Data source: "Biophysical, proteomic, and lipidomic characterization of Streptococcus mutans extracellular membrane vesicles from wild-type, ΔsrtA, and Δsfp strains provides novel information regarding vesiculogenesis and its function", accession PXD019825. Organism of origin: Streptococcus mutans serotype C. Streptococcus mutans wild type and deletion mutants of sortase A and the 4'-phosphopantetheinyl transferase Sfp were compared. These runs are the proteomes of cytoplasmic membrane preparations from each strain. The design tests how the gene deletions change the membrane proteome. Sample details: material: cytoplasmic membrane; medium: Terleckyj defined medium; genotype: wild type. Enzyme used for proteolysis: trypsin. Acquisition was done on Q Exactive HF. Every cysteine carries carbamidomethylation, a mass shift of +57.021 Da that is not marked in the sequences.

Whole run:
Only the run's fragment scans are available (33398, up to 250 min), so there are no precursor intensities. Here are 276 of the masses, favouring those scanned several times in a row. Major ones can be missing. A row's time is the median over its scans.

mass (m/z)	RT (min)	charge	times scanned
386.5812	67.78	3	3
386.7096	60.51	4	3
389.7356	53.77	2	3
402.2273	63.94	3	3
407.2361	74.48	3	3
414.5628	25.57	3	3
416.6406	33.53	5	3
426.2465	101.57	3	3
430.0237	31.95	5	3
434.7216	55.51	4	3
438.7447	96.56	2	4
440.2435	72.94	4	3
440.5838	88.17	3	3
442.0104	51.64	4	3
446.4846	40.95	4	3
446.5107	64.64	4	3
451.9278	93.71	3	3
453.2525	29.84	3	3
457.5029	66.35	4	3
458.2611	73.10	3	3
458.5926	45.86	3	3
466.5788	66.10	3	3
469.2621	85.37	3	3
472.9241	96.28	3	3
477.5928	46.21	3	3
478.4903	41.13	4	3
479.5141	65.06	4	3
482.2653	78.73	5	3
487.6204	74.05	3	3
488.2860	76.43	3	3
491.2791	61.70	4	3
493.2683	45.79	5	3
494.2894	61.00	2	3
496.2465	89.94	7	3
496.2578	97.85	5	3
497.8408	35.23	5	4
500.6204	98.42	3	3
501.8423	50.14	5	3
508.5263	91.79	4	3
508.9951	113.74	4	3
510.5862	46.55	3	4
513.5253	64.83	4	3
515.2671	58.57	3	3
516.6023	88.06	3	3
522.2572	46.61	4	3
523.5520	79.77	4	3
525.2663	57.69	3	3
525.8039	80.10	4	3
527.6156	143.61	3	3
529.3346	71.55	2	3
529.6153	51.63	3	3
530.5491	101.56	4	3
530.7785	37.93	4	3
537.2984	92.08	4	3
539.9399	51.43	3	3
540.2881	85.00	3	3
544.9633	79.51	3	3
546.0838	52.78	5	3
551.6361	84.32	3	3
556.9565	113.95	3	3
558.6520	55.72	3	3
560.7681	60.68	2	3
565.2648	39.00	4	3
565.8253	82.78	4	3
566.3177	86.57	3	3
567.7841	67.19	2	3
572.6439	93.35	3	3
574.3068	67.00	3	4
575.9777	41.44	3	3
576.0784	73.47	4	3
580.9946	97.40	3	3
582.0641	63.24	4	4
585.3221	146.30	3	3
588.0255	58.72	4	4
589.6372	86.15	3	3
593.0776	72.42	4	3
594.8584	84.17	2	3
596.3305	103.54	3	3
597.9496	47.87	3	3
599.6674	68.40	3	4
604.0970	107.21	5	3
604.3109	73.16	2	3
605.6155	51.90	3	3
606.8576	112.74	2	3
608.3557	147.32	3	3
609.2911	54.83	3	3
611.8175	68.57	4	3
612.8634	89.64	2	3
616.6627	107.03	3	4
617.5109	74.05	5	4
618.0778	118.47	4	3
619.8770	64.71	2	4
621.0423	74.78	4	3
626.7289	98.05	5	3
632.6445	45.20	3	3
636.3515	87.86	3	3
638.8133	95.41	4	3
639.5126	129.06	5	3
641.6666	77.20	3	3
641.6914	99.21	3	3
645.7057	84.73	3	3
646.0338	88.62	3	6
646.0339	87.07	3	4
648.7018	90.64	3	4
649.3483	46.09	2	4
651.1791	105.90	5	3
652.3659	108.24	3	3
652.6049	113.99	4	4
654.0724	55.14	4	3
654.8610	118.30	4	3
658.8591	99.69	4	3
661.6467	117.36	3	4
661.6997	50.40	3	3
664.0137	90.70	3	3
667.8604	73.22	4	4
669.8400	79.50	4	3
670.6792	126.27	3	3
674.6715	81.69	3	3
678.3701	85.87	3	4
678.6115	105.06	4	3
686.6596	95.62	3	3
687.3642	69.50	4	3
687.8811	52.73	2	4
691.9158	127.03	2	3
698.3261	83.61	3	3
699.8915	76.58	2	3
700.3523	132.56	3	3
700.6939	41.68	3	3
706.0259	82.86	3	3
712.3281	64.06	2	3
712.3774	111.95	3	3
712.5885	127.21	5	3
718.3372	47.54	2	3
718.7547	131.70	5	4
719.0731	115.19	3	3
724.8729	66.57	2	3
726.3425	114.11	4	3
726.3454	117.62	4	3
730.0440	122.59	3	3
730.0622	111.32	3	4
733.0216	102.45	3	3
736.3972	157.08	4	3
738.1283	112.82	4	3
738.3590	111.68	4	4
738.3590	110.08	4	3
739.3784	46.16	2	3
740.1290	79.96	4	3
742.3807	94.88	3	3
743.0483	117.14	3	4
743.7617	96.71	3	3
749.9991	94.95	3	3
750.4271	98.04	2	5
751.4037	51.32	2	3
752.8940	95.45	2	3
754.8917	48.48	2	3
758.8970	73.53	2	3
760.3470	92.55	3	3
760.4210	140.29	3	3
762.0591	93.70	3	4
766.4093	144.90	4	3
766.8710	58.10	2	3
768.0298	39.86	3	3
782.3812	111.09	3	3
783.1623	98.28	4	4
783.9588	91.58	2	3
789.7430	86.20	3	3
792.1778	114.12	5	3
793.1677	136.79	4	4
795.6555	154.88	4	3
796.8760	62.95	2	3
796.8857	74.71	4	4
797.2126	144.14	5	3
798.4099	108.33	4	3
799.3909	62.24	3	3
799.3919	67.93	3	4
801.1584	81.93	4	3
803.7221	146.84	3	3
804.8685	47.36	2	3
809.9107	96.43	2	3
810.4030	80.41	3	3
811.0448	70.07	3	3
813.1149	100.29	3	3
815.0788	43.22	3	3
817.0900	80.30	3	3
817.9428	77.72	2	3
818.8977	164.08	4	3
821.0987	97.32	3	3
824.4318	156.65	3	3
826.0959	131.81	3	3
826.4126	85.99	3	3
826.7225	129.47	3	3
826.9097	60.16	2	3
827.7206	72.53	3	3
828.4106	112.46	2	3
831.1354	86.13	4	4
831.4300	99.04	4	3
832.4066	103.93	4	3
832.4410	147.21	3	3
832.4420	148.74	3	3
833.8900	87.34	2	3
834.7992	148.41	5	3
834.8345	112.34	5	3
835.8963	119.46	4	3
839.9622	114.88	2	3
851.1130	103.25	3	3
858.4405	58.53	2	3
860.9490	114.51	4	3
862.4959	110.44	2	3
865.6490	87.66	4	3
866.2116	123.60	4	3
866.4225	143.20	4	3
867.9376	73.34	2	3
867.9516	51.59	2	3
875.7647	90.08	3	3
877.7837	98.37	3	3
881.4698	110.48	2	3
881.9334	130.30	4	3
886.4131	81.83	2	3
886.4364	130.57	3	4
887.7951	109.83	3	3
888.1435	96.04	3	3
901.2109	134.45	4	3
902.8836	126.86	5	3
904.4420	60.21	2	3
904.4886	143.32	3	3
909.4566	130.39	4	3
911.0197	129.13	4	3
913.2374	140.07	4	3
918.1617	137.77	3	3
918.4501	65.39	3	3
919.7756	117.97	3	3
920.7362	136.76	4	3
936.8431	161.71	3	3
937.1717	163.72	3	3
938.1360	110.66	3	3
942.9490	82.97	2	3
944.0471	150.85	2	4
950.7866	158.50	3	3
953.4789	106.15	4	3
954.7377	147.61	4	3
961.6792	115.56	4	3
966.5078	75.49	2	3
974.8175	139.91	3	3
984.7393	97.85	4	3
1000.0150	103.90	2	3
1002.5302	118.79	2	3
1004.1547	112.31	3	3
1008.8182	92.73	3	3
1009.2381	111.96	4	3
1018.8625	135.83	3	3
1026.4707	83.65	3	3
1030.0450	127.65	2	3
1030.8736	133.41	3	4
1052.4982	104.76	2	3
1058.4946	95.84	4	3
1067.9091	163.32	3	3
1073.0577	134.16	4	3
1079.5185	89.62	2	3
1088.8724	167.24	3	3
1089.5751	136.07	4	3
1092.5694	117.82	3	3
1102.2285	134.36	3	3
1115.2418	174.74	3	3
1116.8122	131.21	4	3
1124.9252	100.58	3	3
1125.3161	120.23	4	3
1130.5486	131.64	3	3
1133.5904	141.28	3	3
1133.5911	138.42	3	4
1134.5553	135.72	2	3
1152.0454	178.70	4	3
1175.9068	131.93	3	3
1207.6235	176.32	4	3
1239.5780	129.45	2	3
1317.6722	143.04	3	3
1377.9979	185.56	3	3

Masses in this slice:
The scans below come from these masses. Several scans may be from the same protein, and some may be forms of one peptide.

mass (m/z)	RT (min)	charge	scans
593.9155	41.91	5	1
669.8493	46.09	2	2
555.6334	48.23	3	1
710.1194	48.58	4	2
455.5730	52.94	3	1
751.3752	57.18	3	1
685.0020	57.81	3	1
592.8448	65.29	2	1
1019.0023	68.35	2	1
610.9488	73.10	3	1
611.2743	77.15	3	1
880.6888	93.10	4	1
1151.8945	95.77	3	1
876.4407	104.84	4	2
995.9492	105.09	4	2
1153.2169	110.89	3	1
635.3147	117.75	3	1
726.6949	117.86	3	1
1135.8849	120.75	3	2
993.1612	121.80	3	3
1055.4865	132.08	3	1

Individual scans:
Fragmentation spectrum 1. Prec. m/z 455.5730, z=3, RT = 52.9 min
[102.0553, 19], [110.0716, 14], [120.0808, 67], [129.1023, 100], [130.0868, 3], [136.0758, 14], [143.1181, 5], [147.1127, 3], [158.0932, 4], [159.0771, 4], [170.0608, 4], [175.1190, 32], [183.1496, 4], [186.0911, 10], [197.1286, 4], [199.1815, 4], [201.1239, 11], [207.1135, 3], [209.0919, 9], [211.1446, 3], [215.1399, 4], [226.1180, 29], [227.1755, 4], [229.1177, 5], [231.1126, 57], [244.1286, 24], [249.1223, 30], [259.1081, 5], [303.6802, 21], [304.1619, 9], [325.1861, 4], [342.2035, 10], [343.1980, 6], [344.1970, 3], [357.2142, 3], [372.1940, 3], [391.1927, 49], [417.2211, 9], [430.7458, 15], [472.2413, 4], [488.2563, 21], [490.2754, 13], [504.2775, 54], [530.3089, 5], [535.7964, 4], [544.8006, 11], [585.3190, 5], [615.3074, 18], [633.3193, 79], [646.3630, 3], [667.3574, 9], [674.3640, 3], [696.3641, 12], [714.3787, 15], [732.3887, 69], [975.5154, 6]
Leading candidate: EFLDKVELSER (confidence 0.99)
From: ABC transporter ATP-binding protein (IGS65_003820, A0AAX1K4E5)
Matched peaks:
102.0553	a1
120.0808	imm(F)
158.0932	y1-NH3
175.1190	y1
201.1239	internal-LS
229.1177	internal-LD
244.1286	y4-NH3++
249.1223	a2
259.1081	b2-H2O
304.1619	y2
342.2035	internal-VEL
343.1980	internal-DKV
357.2142	internal-LDK
372.1940	b3-H2O
391.1927	y3
430.7458	y7++
472.2413	internal-DKVE
488.2563	y8++
504.2775	y4
535.7964	y9-H2O++
544.8006	y9++
615.3074	b5-H2O
633.3193	b5
714.3787	b6-H2O
732.3887	b6
975.5154	y8

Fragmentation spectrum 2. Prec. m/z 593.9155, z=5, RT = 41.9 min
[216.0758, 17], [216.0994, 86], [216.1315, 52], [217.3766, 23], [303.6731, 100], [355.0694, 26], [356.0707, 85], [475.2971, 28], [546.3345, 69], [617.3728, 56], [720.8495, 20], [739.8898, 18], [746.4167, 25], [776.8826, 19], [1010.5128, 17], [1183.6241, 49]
Leading candidate: TVIGYGAPTKGGTNAVHGAPLGAEEAAATRK (confidence 0.60); something else (confidence 0.40)
From: Transketolase (tkt, Q8DW01), if the peptide is right
Matched peaks:
216.0994	internal-GGT
475.2971	y4
546.3345	y5
617.3728	y6
739.8898	y15++
746.4167	y7

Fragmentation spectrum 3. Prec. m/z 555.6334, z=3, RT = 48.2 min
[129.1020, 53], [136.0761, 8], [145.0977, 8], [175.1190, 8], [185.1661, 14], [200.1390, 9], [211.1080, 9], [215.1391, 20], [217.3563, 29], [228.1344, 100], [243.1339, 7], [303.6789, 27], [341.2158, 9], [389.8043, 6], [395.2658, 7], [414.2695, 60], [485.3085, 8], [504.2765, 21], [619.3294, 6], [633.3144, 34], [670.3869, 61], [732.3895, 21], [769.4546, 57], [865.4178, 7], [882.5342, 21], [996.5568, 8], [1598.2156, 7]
Leading candidate: TAKEFLDKVELSER (confidence 0.90)
From: ABC transporter ATP-binding protein (IGS65_003820, A0AAX1K4E5)
Matched peaks:
145.0977	a2
175.1190	y1
504.2765	y4
633.3144	y5
732.3895	y6
Likely co-fragmented peptide: INIVGQAPGIK (2+, m/z 555.34): b2 228.1344, b3 341.2158, y4 414.2695, y5 485.3085, y7 670.3869, y8 769.4546

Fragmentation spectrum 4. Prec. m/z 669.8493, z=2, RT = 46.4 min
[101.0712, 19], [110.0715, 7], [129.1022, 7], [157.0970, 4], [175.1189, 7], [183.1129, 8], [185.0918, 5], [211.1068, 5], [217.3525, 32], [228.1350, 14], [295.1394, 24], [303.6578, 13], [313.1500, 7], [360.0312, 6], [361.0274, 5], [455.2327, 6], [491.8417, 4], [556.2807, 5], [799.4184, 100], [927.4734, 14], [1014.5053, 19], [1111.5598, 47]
Leading candidate: INPSQPNWINR (confidence 0.99)
From: a variant or close relative of Transketolase (tkt, Q8DW01)
Matched peaks:
101.0712	imm(Q)
157.0970	internal-PS-CO
175.1189	y1
185.0918	internal-PS
211.1068	b2-NH3
228.1350	b2
295.1394	internal-PSQ-H2O
313.1500	internal-PSQ
556.2807	y9++
799.4184	y6
927.4734	y7
1014.5053	y8
1111.5598	y9

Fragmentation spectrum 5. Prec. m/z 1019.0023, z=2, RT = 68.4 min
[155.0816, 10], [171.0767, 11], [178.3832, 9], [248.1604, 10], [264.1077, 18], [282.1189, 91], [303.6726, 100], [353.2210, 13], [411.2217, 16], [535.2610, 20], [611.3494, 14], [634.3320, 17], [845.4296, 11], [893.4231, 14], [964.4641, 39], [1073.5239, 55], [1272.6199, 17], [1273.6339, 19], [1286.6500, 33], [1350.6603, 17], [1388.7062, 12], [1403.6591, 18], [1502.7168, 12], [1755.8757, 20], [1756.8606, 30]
Leading candidate: SGHPGVVMGAAPMAYSLYTK (confidence 0.99)
From: Transketolase (tkt, Q8DW01)
Matched peaks:
155.0816	internal-PG
248.1604	y2
264.1077	b3-H2O
282.1189	b3
411.2217	y3
535.2610	b6
611.3494	y5
634.3320	b7
845.4296	y7
893.4231	b10
964.4641	b11
1073.5239	y9
1272.6199	y12
1273.6339	y12 13C
1403.6591	y13
1502.7168	y14
1755.8757	y17

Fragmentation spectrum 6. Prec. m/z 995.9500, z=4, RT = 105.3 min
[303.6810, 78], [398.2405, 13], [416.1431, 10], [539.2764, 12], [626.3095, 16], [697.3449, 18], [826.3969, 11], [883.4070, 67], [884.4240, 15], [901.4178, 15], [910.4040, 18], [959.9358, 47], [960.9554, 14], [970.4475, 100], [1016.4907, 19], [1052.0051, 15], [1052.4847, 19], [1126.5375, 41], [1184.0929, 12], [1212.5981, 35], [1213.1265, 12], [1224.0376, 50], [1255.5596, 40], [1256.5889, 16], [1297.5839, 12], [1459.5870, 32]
Leading candidate: YNREGYPIFDHYTYVIAGDGDFMEGVSGEASSYAAK via the M+1 peak (confidence 0.90)
From: Transketolase (tkt, Q8DW01)
Matched peaks:
539.2764	y5
626.3095	y6
697.3449	y7
826.3969	y8
883.4070	y9
901.4178	b14-H2O++
910.4040	b14++
959.9358	b15++
970.4475	y10
1016.4907	b16++
1052.0051	b17++
1052.4847	y11-NH3
1126.5375	y12
1224.0376	b21++
1255.5596	b10
1297.5839	b22++

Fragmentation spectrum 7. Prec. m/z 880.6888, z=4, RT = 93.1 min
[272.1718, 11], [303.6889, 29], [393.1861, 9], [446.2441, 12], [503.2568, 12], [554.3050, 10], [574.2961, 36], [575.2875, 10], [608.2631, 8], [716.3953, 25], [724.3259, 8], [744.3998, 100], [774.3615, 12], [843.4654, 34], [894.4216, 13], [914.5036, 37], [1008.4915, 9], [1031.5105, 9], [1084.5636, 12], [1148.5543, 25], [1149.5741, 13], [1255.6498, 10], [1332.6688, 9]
Leading candidate: TPGHPEYGHTVGVDVTTGPLGQGISM[Oxidation]AVGLAQAER via the M+1 peak (confidence 0.90)
From: Transketolase (tkt, Q8DW01)
Matched peaks:
393.1861	b4
503.2568	y4
574.2961	y5
724.3259	b14++
744.3998	y7
843.4654	y8
894.4216	b18-H2O++
914.5036	y9
1008.4915	b20++
1148.5543	y11

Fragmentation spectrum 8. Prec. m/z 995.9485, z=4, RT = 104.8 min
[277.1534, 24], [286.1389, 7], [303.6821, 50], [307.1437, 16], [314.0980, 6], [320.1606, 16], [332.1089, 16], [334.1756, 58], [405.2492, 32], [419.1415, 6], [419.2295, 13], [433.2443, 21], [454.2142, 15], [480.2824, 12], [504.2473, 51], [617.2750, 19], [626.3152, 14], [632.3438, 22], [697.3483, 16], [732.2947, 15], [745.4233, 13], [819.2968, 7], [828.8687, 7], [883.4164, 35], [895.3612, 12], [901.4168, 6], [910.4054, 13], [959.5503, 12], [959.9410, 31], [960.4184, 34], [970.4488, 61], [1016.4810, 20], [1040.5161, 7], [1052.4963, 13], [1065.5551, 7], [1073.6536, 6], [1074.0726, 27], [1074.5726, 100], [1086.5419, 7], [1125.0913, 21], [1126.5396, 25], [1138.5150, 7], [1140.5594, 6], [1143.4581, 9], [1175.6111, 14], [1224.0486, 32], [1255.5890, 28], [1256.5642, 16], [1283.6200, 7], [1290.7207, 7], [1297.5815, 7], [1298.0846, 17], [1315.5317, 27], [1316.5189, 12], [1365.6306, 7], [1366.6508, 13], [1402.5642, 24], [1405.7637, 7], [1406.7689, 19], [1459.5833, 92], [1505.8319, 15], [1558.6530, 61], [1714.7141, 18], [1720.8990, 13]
Leading candidate: YNREGYPIFDHYTYVIAGDGDFMEGVSGEASSYAAK via the M+1 peak (confidence 0.90)
From: Transketolase (tkt, Q8DW01)
Matched peaks:
286.1389	internal-EGV
626.3152	y6
697.3483	y7
828.8687	b13++
883.4164	y9
910.4054	b14++
959.9410	b15++
970.4488	y10
1016.4810	b16++
1052.4963	y11-NH3
1126.5396	y12
1140.5594	b9
1224.0486	b21++
1255.5890	b10
1297.5815	b22++
1298.0846	b22++ 13C

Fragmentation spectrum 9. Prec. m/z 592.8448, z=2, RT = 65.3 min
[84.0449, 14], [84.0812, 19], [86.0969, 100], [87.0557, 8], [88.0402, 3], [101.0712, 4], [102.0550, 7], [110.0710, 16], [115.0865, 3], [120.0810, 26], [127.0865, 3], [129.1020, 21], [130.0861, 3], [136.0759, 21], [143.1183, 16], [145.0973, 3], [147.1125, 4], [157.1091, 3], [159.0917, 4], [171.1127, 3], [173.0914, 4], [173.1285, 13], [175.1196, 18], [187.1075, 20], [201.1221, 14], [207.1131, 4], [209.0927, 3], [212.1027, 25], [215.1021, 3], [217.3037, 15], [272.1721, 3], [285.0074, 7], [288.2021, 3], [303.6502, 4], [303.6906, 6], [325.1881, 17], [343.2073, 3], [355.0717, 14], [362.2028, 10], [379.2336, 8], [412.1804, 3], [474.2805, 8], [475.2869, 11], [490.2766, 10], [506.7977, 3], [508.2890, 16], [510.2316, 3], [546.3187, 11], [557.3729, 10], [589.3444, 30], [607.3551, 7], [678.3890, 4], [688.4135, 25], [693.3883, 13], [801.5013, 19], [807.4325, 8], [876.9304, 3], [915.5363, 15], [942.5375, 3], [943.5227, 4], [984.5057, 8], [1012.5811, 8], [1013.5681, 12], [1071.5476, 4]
Leading candidate: ATPNLVVFRPA (confidence 0.99)
From: Transketolase (tkt, Q8DW01)
Matched peaks:
86.0969	imm(L/I)
87.0557	imm(N)
120.0810	imm(F)
145.0973	a2
173.0914	b2
187.1075	y2
325.1881	internal-PNL
343.2073	y3
490.2766	y4
506.7977	y9++
589.3444	y5
678.3890	b7-NH3
688.4135	y6
801.5013	y7
915.5363	y8
1012.5811	y9

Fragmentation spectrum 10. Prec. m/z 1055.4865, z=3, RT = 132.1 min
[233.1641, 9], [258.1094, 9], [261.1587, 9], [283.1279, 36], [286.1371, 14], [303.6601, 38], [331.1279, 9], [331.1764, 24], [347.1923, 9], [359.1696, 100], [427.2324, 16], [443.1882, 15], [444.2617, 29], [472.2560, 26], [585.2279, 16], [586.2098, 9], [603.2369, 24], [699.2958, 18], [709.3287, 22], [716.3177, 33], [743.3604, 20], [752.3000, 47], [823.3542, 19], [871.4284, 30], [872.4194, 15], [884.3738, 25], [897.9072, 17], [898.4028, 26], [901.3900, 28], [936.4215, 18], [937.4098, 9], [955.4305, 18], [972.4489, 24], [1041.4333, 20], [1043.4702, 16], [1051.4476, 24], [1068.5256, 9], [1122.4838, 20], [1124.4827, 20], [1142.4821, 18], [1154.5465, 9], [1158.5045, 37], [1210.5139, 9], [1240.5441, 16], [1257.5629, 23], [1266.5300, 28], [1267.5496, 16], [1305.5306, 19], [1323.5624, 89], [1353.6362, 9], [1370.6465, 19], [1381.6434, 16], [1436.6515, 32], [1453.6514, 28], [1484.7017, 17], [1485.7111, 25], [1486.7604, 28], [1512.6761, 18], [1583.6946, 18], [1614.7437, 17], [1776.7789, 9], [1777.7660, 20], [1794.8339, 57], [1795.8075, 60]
Leading candidate: NSSQDAINAAADVLPNFLGGSADLAHSNMTY (confidence 0.99)
From: Transketolase (tkt, Q8DW01)
Matched peaks:
233.1641	internal-FL-CO
258.1094	internal-AAD
261.1587	internal-FL
283.1279	y2
286.1371	internal-ADV
359.1696	internal-PNF
472.2560	internal-LPNF
585.2279	b6-H2O
586.2098	b6-NH3
603.2369	b6
699.2958	b7-NH3
716.3177	b7
752.3000	y6
884.3738	b9-NH3
897.9072	y17++
898.4028	y17++ 13C
901.3900	b9
936.4215	y8
972.4489	b10
1043.4702	b11
1051.4476	y9
1122.4838	y10
1158.5045	b12
1240.5441	b13-NH3
1257.5629	b13
1266.5300	y12
1305.5306	y13-H2O
1323.5624	y13
1353.6362	b14-NH3
1370.6465	b14
1436.6515	y14
1583.6946	y15
1776.7789	y17-H2O
1777.7660	y17-NH3
1794.8339	y17

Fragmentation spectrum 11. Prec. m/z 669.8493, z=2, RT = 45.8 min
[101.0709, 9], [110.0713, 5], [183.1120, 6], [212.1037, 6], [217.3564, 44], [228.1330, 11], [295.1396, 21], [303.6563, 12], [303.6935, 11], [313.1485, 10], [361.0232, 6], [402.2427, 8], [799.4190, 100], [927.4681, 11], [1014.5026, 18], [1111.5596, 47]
Same precursor as scan 4. Recurring here: that scan's b2, y6, y7, y8 and y9.
Leading candidate: INPSQPNWINR (confidence 0.99)
From: a variant or close relative of Transketolase (tkt, Q8DW01)
Matched peaks:
101.0709	imm(Q)
212.1037	internal-NP
228.1330	b2
295.1396	internal-PSQ-H2O
313.1485	internal-PSQ
402.2427	y3
799.4190	y6
927.4681	y7
1014.5026	y8
1111.5596	y9

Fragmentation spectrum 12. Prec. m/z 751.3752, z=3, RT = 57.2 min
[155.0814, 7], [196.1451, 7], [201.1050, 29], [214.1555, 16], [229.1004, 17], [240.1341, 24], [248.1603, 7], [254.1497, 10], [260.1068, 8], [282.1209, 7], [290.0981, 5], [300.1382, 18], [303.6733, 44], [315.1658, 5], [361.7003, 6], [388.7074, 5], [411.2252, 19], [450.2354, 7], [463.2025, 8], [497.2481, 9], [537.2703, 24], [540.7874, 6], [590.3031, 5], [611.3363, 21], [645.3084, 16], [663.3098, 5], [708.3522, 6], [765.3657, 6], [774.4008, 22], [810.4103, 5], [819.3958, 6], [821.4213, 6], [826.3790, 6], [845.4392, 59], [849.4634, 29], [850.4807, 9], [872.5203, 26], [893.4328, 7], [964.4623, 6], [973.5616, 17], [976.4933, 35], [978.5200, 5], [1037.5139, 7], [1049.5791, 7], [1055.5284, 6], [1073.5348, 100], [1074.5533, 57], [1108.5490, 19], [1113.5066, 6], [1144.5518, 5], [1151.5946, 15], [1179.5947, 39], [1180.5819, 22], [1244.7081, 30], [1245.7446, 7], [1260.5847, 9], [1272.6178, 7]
Against scan 5, the neutral mass is about 215.11 Da heavier. Recurring here: that scan's y2, y3, y5, y7, y9 and y12. Moved by the same mass: scan 5's b7 to 849.4634 (b9 here), b10 to 1108.5490 (b12 here), b11 to 1179.5947 (b13 here).
Leading candidate: SKSGHPGVVMGAAPMAYSLYTK (confidence 0.99)
From: Transketolase (tkt, Q8DW01)
Matched peaks:
155.0814	internal-PG
201.1050	internal-PM-CO
229.1004	internal-PM
240.1341	internal-AAP
248.1603	y2
254.1497	internal-PGV
260.1068	internal-MGA
282.1209	internal-SGH
300.1382	internal-APM
411.2252	y3
463.2025	internal-PMAY
497.2481	b5
537.2703	y9++
590.3031	b13++
611.3363	y5
774.4008	y6
845.4392	y7
849.4634	b9
976.4933	y8
1037.5139	b11
1055.5284	y9-H2O
1073.5348	y9
1074.5533	y21-NH3++
1108.5490	b12
1144.5518	y10
1151.5946	a13
1179.5947	b13
1272.6178	y12

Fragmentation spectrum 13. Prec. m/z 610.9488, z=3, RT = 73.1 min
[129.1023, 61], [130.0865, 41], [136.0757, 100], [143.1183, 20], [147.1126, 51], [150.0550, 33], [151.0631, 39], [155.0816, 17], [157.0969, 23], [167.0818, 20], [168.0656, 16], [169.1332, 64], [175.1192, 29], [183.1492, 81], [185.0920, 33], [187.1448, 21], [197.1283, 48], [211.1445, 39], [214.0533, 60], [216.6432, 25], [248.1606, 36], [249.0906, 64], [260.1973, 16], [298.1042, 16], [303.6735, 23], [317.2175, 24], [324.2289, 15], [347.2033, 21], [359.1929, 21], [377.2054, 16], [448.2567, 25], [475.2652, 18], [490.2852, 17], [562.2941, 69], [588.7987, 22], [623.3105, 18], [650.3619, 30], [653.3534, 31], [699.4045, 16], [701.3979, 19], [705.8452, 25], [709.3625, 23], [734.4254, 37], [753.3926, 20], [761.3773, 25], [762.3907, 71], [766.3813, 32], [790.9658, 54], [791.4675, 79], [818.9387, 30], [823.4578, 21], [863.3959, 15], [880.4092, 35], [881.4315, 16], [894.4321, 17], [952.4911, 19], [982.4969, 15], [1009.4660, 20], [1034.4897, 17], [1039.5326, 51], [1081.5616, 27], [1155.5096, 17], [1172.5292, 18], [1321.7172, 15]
Leading candidate: EADFPVYENGFSQATR (confidence 0.99)
From: Transketolase (tkt, Q8DW01)
Matched peaks:
136.0757	imm(Y)
175.1192	y1
298.1042	b3-H2O
347.2033	y3
475.2652	y4
562.2941	y5
709.3625	y6
766.3813	y7
863.3959	y8-NH3
1009.4660	y9
1155.5096	y10-NH3
1172.5292	y10
Likely co-fragmented peptide: VPILFSHSEAVYIETK (3+, m/z 611.66): y1 147.1126, b2 197.1283, y2 248.1606, y3 377.2054, y4 490.2852, y5 653.3534, y7 823.4578, y8 952.4911, y9 1039.5326, b10 1081.5616

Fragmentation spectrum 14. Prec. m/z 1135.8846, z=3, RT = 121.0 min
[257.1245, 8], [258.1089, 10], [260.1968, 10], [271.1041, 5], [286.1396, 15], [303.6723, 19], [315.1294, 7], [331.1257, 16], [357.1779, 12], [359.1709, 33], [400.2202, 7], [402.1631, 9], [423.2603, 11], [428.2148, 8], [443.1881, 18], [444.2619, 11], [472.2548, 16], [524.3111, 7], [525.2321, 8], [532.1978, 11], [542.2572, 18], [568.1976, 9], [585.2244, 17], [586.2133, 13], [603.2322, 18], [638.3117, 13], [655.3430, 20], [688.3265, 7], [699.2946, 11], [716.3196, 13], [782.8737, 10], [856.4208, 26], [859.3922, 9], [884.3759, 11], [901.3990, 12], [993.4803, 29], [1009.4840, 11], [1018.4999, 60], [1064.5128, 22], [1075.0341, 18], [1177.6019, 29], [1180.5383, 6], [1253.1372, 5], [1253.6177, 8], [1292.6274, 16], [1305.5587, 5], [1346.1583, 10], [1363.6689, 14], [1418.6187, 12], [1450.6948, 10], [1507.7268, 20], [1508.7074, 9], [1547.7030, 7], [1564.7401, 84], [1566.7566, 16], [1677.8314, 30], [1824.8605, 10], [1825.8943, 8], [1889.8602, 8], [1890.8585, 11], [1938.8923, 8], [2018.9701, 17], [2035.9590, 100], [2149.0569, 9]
Against scan 10, the neutral mass is about 241.19 Da heavier. Recurring here: scan 10's b6, b7 and b9. Moved by the same mass: that scan's y2 to 524.3111 (y4 here), y6 to 993.4803 (y8 here), y8 to 1177.6019 (y10 here), y9 to 1292.6274 (y11 here), y10 to 1363.6689 (y12 here).
Leading candidate: NSSQDAINAAADVLPNFLGGSADLAHSNMTYIK (confidence 0.99)
From: Transketolase (tkt, Q8DW01)
Matched peaks:
257.1245	internal-NAA
258.1089	internal-AAD
260.1968	y2
271.1041	b3-H2O
286.1396	internal-ADV
315.1294	internal-QDA
331.1257	internal-SQD
357.1779	internal-AADV
359.1709	internal-PNF
402.1631	internal-SQDA
423.2603	y3
428.2148	internal-QDAI
472.2548	internal-LPNF
524.3111	y4
532.1978	b5
585.2244	b6-H2O
586.2133	b6-NH3
603.2322	b6
638.3117	y5-NH3
655.3430	y5
688.3265	a7
699.2946	b7-NH3
716.3196	b7
782.8737	y15++
856.4208	y7
884.3759	b9-NH3
901.3990	b9
993.4803	y8
1009.4840	y19-H2O++
1018.4999	y19++
1064.5128	y9
1075.0341	y20++
1177.6019	y10
1253.1372	y24++
1292.6274	y11
1363.6689	y12
1450.6948	y13
1507.7268	y14
1547.7030	y15-NH3
1564.7401	y15
1677.8314	y16
1824.8605	y17
1938.8923	b20-NH3
2018.9701	y19-NH3
2035.9590	y19
2149.0569	y20

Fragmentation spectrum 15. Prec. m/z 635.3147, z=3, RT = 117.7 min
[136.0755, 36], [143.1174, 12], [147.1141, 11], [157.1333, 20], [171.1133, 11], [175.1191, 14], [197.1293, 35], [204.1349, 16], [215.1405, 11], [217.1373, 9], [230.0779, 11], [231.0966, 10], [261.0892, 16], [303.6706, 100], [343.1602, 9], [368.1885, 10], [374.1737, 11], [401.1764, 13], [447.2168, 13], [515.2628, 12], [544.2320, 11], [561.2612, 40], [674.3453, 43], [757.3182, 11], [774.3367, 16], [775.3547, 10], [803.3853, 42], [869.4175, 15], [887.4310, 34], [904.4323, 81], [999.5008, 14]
Leading candidate: TGNQIMELLTELNNEGK (confidence 0.90)
From: ABC transporter ATP-binding protein (IGS65_003820, A0AAX1K4E5)
Matched peaks:
147.1141	y1
197.1293	internal-LT-H2O
204.1349	y2
215.1405	internal-LT
231.0966	internal-TE
261.0892	internal-ME
374.1737	internal-IME
401.1764	b4
447.2168	y4
544.2320	y5-NH3
561.2612	y5
674.3453	y6
757.3182	b7-NH3
774.3367	b7
803.3853	y7
869.4175	b8-H2O
887.4310	b8
904.4323	y8
999.5008	y9-H2O

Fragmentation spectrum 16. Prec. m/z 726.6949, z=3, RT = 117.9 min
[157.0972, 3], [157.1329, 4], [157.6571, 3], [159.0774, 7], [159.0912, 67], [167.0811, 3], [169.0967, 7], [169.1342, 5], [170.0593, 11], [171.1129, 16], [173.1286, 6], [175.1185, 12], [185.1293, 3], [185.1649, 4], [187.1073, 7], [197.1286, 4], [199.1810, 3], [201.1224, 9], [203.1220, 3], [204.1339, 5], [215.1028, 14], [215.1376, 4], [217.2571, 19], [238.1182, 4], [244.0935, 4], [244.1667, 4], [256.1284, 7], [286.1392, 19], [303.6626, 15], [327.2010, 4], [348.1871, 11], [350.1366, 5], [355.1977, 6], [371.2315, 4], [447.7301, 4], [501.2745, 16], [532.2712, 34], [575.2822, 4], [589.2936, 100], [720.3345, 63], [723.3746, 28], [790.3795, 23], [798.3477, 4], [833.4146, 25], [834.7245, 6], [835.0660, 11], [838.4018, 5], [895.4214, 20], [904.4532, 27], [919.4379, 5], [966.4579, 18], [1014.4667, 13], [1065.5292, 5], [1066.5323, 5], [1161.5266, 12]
Leading candidate: GIDLTVNEGDFLAIMGPSGSGK (confidence 0.99)
From: ABC transporter ATP-binding protein (IGS65_003820, A0AAX1K4E5)
Matched peaks:
157.1329	internal-LA-CO
171.1129	b2
173.1286	internal-TV-CO
185.1293	internal-LA
187.1073	y2-NH3
197.1286	internal-LT-H2O
201.1224	internal-TV
204.1339	y2
215.1376	internal-LT
244.0935	internal-NE
286.1392	b3
348.1871	y4
532.2712	y6
589.2936	y7
720.3345	y8
790.3795	y16++
833.4146	y9
904.4532	y10
1014.4667	b10

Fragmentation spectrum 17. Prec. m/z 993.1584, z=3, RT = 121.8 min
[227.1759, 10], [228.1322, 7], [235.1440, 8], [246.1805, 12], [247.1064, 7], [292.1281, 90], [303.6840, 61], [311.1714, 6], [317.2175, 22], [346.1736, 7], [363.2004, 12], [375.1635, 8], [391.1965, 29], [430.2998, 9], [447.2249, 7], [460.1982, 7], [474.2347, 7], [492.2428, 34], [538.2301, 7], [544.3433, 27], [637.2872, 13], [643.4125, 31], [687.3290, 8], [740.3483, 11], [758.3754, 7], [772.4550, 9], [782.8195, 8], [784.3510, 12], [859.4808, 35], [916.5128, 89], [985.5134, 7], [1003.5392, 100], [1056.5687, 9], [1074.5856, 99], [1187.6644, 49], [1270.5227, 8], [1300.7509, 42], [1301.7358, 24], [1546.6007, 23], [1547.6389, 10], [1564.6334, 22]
Leading candidate: GAYVTYETDSDFNTILLASGSEVNLAVK (confidence 0.99)
From: Transketolase (tkt, Q8DW01)
Matched peaks:
227.1759	internal-IL
228.1322	internal-NL
246.1805	y2
292.1281	b3
317.2175	y3
363.2004	a4
391.1965	b4
430.2998	y4
474.2347	b5-H2O
492.2428	b5
544.3433	y5
637.2872	b6-H2O
643.4125	y6
772.4550	y7
784.3510	b7
859.4808	y8
916.5128	y9
985.5134	y10-H2O
1003.5392	y10
1056.5687	y11-H2O
1074.5856	y11
1187.6644	y12
1300.7509	y13
1564.6334	b14

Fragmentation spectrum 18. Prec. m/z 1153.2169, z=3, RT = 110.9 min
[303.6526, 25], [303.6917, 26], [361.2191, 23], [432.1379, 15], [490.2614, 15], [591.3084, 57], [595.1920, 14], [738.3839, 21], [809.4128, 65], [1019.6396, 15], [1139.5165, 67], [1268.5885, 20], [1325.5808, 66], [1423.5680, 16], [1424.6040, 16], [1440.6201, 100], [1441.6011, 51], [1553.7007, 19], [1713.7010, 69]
Leading candidate: QNLDKLIVLYDSNDICLDGETNDAFTESVR (confidence 0.90)
From: Transketolase (tkt, Q8DW01)
Matched peaks:
361.2191	y3
432.1379	internal-DSND
490.2614	y4
591.3084	y5
738.3839	y6
809.4128	y7
1139.5165	y10
1325.5808	y12
1440.6201	y13
1553.7007	y14

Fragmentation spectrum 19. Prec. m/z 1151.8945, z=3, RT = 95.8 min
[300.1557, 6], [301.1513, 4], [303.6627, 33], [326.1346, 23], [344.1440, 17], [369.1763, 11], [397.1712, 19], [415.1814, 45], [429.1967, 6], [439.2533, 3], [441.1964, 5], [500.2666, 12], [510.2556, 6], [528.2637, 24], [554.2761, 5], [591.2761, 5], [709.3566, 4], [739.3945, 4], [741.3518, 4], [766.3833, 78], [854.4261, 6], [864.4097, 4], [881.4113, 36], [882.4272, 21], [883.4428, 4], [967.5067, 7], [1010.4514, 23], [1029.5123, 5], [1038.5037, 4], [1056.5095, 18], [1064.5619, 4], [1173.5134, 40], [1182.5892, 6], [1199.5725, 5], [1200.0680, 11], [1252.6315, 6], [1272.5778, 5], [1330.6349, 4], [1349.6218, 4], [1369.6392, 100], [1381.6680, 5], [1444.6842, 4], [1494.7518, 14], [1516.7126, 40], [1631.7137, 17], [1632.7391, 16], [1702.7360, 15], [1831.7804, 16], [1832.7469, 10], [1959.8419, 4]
Leading candidate: EVDAIIDGKDPVEIKEADFPVYEN[Deamidated]GFSQATR (confidence 0.99)
From: Transketolase (tkt, Q8DW01)
Matched peaks:
300.1557	internal-DAI
301.1513	internal-DGK
326.1346	b3-H2O
344.1440	b3
397.1712	b4-H2O
415.1814	b4
439.2533	internal-PVEI
441.1964	internal-DPVE
500.2666	a5
510.2556	b5-H2O
528.2637	b5
709.3566	y6
766.3833	y7
881.4113	y8
1010.4514	y9
1038.5037	b10-H2O
1056.5095	b10
1173.5134	y10
1199.5725	y21++
1200.0680	y21++ 13C
1252.6315	b12
1272.5778	y11
1349.6218	y24++
1369.6392	y12
1381.6680	b13
1494.7518	b14
1516.7126	y13
1631.7137	y14
1702.7360	y15
1831.7804	y16

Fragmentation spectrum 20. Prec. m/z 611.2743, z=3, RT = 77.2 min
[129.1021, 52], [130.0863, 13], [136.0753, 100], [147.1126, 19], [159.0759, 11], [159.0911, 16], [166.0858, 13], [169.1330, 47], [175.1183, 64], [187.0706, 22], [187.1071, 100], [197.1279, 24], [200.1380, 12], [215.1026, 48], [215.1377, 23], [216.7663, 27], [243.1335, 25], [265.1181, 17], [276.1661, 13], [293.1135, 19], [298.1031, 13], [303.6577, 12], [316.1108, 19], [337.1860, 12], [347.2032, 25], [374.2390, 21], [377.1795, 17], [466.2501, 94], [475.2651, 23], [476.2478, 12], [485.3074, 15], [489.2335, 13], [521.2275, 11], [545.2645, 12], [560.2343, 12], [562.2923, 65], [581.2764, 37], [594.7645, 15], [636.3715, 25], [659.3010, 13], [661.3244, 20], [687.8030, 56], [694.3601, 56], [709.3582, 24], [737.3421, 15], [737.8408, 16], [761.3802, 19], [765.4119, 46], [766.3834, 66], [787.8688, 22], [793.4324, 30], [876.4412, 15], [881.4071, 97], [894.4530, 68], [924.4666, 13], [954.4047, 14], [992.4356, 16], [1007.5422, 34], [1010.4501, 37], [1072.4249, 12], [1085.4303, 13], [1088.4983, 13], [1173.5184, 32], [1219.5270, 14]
Against scan 13, the neutral mass is about 0.98 Da heavier. Shared peaks include scan 13's y1, y3, y4, y5, y6 and y7. Shifted by that mass: scan 13's y9 to 1010.4501, y10 to 1173.5184.
Leading candidate: EADFPVYEN[Deamidated]GFSQATR (confidence 0.99)
From: Transketolase (tkt, Q8DW01)
Matched peaks:
136.0753	imm(Y)
175.1183	y1
276.1661	y2
298.1031	b3-H2O
316.1108	b3
347.2032	y3
475.2651	y4
489.2335	internal-PVYE
545.2645	y5-NH3
560.2343	b5
562.2923	y5
659.3010	b6
709.3582	y6
766.3834	y7
881.4071	y8
992.4356	y9-H2O
1010.4501	y9
1173.5184	y10

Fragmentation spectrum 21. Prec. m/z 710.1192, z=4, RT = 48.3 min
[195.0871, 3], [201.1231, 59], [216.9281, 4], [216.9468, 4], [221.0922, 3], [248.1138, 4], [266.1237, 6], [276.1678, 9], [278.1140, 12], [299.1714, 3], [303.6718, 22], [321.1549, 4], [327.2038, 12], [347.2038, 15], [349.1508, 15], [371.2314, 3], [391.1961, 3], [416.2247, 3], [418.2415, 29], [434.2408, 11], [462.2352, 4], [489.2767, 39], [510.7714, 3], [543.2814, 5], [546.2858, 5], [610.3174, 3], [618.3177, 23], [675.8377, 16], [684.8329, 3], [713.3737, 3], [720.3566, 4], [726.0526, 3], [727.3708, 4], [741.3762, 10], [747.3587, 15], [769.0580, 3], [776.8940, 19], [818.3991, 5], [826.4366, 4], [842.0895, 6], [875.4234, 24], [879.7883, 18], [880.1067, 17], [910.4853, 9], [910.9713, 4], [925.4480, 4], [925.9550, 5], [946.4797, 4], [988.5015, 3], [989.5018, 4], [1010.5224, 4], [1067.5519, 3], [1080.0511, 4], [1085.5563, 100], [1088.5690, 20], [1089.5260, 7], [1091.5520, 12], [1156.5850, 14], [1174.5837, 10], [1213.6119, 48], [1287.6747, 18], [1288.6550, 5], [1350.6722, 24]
Leading candidate: TVIGYGAPTKGGTNAVHGAPLGAEEAAATR (confidence 0.99)
From: Transketolase (tkt, Q8DW01)
Matched peaks:
195.0871	internal-HG
201.1231	b2
221.0922	internal-GY
266.1237	internal-HGA
276.1678	y2
278.1140	internal-GYG
327.2038	internal-PTK
347.2038	y3
349.1508	internal-GYGA
371.2314	b4
391.1961	internal-IGYG
418.2415	y4
489.2767	y5
543.2814	y11++
618.3177	y6
675.8377	y14++
726.0526	y23+++
747.3587	y7
818.3991	y8
842.0895	y27+++
875.4234	y9
879.7883	y28+++
925.4480	y20++
925.9550	y20++ 13C
988.5015	y10
989.5018	y21++
1010.5224	b22++
1067.5519	y11-H2O
1080.0511	y23-NH3++
1085.5563	y11
1088.5690	y23++
1156.5850	y12
1213.6119	y13
1350.6722	y14

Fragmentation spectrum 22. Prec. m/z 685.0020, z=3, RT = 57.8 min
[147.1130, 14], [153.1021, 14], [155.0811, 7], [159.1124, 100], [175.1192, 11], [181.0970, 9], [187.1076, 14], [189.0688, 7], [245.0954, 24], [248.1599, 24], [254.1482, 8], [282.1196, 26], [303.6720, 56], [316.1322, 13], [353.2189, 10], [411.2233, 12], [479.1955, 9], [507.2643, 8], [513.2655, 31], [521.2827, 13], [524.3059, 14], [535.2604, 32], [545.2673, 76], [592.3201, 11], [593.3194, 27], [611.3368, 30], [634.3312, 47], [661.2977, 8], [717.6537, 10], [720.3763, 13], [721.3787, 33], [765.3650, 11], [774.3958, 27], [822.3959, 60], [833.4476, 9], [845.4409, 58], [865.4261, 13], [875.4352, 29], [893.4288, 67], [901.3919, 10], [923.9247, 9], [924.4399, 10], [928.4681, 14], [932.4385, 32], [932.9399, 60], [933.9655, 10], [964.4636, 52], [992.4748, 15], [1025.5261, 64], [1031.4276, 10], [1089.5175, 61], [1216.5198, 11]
Relative to scan 5, this peptide measures about 15.99 Da heavier. Shared peaks include scan 5's b6, b7, b10, b11, y2, y3, y5 and y7. Moved by the same mass: that scan's y9 to 1089.5175.
Leading candidate: SGHPGVVMGAAPM[Oxidation]AYSLYTK (confidence 0.99)
From: Transketolase (tkt, Q8DW01)
Matched peaks:
147.1130	y1
155.0811	internal-PG
189.0688	internal-MG
245.0954	internal-PM[Oxidation]
248.1599	y2
254.1482	y4-NH3++
282.1196	b3
316.1322	internal-APM[Oxidation]
353.2189	internal-PGVV
411.2233	y3
479.1955	internal-PM[Oxidation]AY
507.2643	a6
513.2655	y9-CH4SO++
524.3059	y4
535.2604	b6
545.2673	y9++
593.3194	y5-H2O
611.3368	y5
634.3312	b7
765.3650	b8
774.3958	y6
822.3959	b9
845.4409	y7
893.4288	b10
964.4636	b11
992.4748	y8
1025.5261	y9-CH4SO
1089.5175	y9

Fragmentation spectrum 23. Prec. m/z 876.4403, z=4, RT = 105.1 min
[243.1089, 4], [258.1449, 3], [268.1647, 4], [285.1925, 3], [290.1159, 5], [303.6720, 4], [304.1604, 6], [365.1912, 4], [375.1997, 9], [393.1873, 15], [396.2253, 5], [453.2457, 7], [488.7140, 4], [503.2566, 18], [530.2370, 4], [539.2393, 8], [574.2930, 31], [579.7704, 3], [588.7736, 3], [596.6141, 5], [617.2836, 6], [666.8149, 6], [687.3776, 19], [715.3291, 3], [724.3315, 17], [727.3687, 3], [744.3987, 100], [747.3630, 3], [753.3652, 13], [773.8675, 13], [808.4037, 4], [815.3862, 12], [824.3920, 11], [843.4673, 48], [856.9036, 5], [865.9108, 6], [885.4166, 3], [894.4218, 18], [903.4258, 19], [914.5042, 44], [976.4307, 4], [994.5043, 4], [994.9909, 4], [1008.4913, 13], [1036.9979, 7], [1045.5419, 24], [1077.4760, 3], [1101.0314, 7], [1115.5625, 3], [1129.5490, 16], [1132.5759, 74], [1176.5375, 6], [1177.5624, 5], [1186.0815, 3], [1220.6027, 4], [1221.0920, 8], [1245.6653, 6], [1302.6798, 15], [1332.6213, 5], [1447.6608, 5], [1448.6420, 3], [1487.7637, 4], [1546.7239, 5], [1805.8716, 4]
Leading candidate: TPGHPEYGHTVGVDVTTGPLGQGISMAVGLAQAER (confidence 0.99)
From: Transketolase (tkt, Q8DW01)
Matched peaks:
243.1089	internal-GQG
258.1449	internal-TVG
268.1647	internal-GPL
290.1159	internal-SMA
304.1604	y2
365.1912	a4
375.1997	y3
393.1873	b4
396.2253	internal-PLGQ
453.2457	internal-PLGQG
488.7140	b9++
503.2566	y4
530.2370	b10-H2O++
539.2393	b10++
574.2930	y5
579.7704	b11-H2O++
588.7736	b11++
617.2836	b12++
666.8149	b13++
687.3776	y6
715.3291	b14-H2O++
724.3315	b14++
727.3687	y7-NH3
744.3987	y7
753.3652	b23+++
773.8675	b15++
815.3862	b16-H2O++
824.3920	b16++
843.4673	y8
865.9108	b17-H2O++
894.4218	b18-H2O++
903.4258	b18++
914.5042	y9
976.4307	b9
1008.4913	b20++
1036.9979	b21++
1045.5419	y10
1077.4760	b10
1101.0314	b22++
1129.5490	b23++
1132.5759	y11
1176.5375	b11
1177.5624	b24-NH3++
1186.0815	b24++
1220.6027	b25-H2O++
1221.0920	b25-NH3++
1245.6653	y12
1302.6798	y13
1332.6213	b13
1447.6608	b14
1487.7637	y15
1546.7239	b15

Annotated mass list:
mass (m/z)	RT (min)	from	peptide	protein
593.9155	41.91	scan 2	TVIGYGAPTKGGTNAVHGAPLGAEEAAATRK (uncertain)	tkt, if the peptide is right
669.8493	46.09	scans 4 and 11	INPSQPNWINR	a variant or close relative of tkt
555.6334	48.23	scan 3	TAKEFLDKVELSER	ABC transporter ATP-binding protein (A0AAX1K4E5)
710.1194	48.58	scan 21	TVIGYGAPTKGGTNAVHGAPLGAEEAAATR	tkt
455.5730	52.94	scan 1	EFLDKVELSER	ABC transporter ATP-binding protein (A0AAX1K4E5)
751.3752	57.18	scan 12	SKSGHPGVVMGAAPMAYSLYTK	tkt
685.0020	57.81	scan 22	SGHPGVVMGAAPM[Oxidation]AYSLYTK	tkt
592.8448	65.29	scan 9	ATPNLVVFRPA	tkt
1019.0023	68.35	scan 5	SGHPGVVMGAAPMAYSLYTK	tkt
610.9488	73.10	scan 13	EADFPVYENGFSQATR	tkt
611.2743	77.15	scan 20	EADFPVYEN[Deamidated]GFSQATR	tkt
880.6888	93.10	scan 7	TPGHPEYGHTVGVDVTTGPLGQGISM[Oxidation]AVGLAQAER via the M+1 peak	tkt
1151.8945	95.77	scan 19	EVDAIIDGKDPVEIKEADFPVYEN[Deamidated]GFSQATR	tkt
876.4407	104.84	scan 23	TPGHPEYGHTVGVDVTTGPLGQGISMAVGLAQAER	tkt
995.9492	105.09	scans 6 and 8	YNREGYPIFDHYTYVIAGDGDFMEGVSGEASSYAAK via the M+1 peak	tkt
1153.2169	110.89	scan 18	QNLDKLIVLYDSNDICLDGETNDAFTESVR	tkt
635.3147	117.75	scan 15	TGNQIMELLTELNNEGK	ABC transporter ATP-binding protein (A0AAX1K4E5)
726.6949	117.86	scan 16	GIDLTVNEGDFLAIMGPSGSGK	ABC transporter ATP-binding protein (A0AAX1K4E5)
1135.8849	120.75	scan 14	NSSQDAINAAADVLPNFLGGSADLAHSNMTYIK	tkt
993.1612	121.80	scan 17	GAYVTYETDSDFNTILLASGSEVNLAVK	tkt
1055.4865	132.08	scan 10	NSSQDAINAAADVLPNFLGGSADLAHSNMTY	tkt

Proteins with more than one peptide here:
- Scans 1, 3, 15 and 16: 4 peptides of ABC transporter ATP-binding protein (IGS65_003820, A0AAX1K4E5). These scans cover residues 29-50, 127-140 and 182-198 of its 235 residues.
- Scans 4, 5, 6, 7, 8, 9, 10, 11, 12, 13, 14, 17, 18, 19, 20, 21, 22 and 23: 13 peptides of Transketolase (tkt, Q8DW01) or of its close relatives. Scan 2 may belong here too.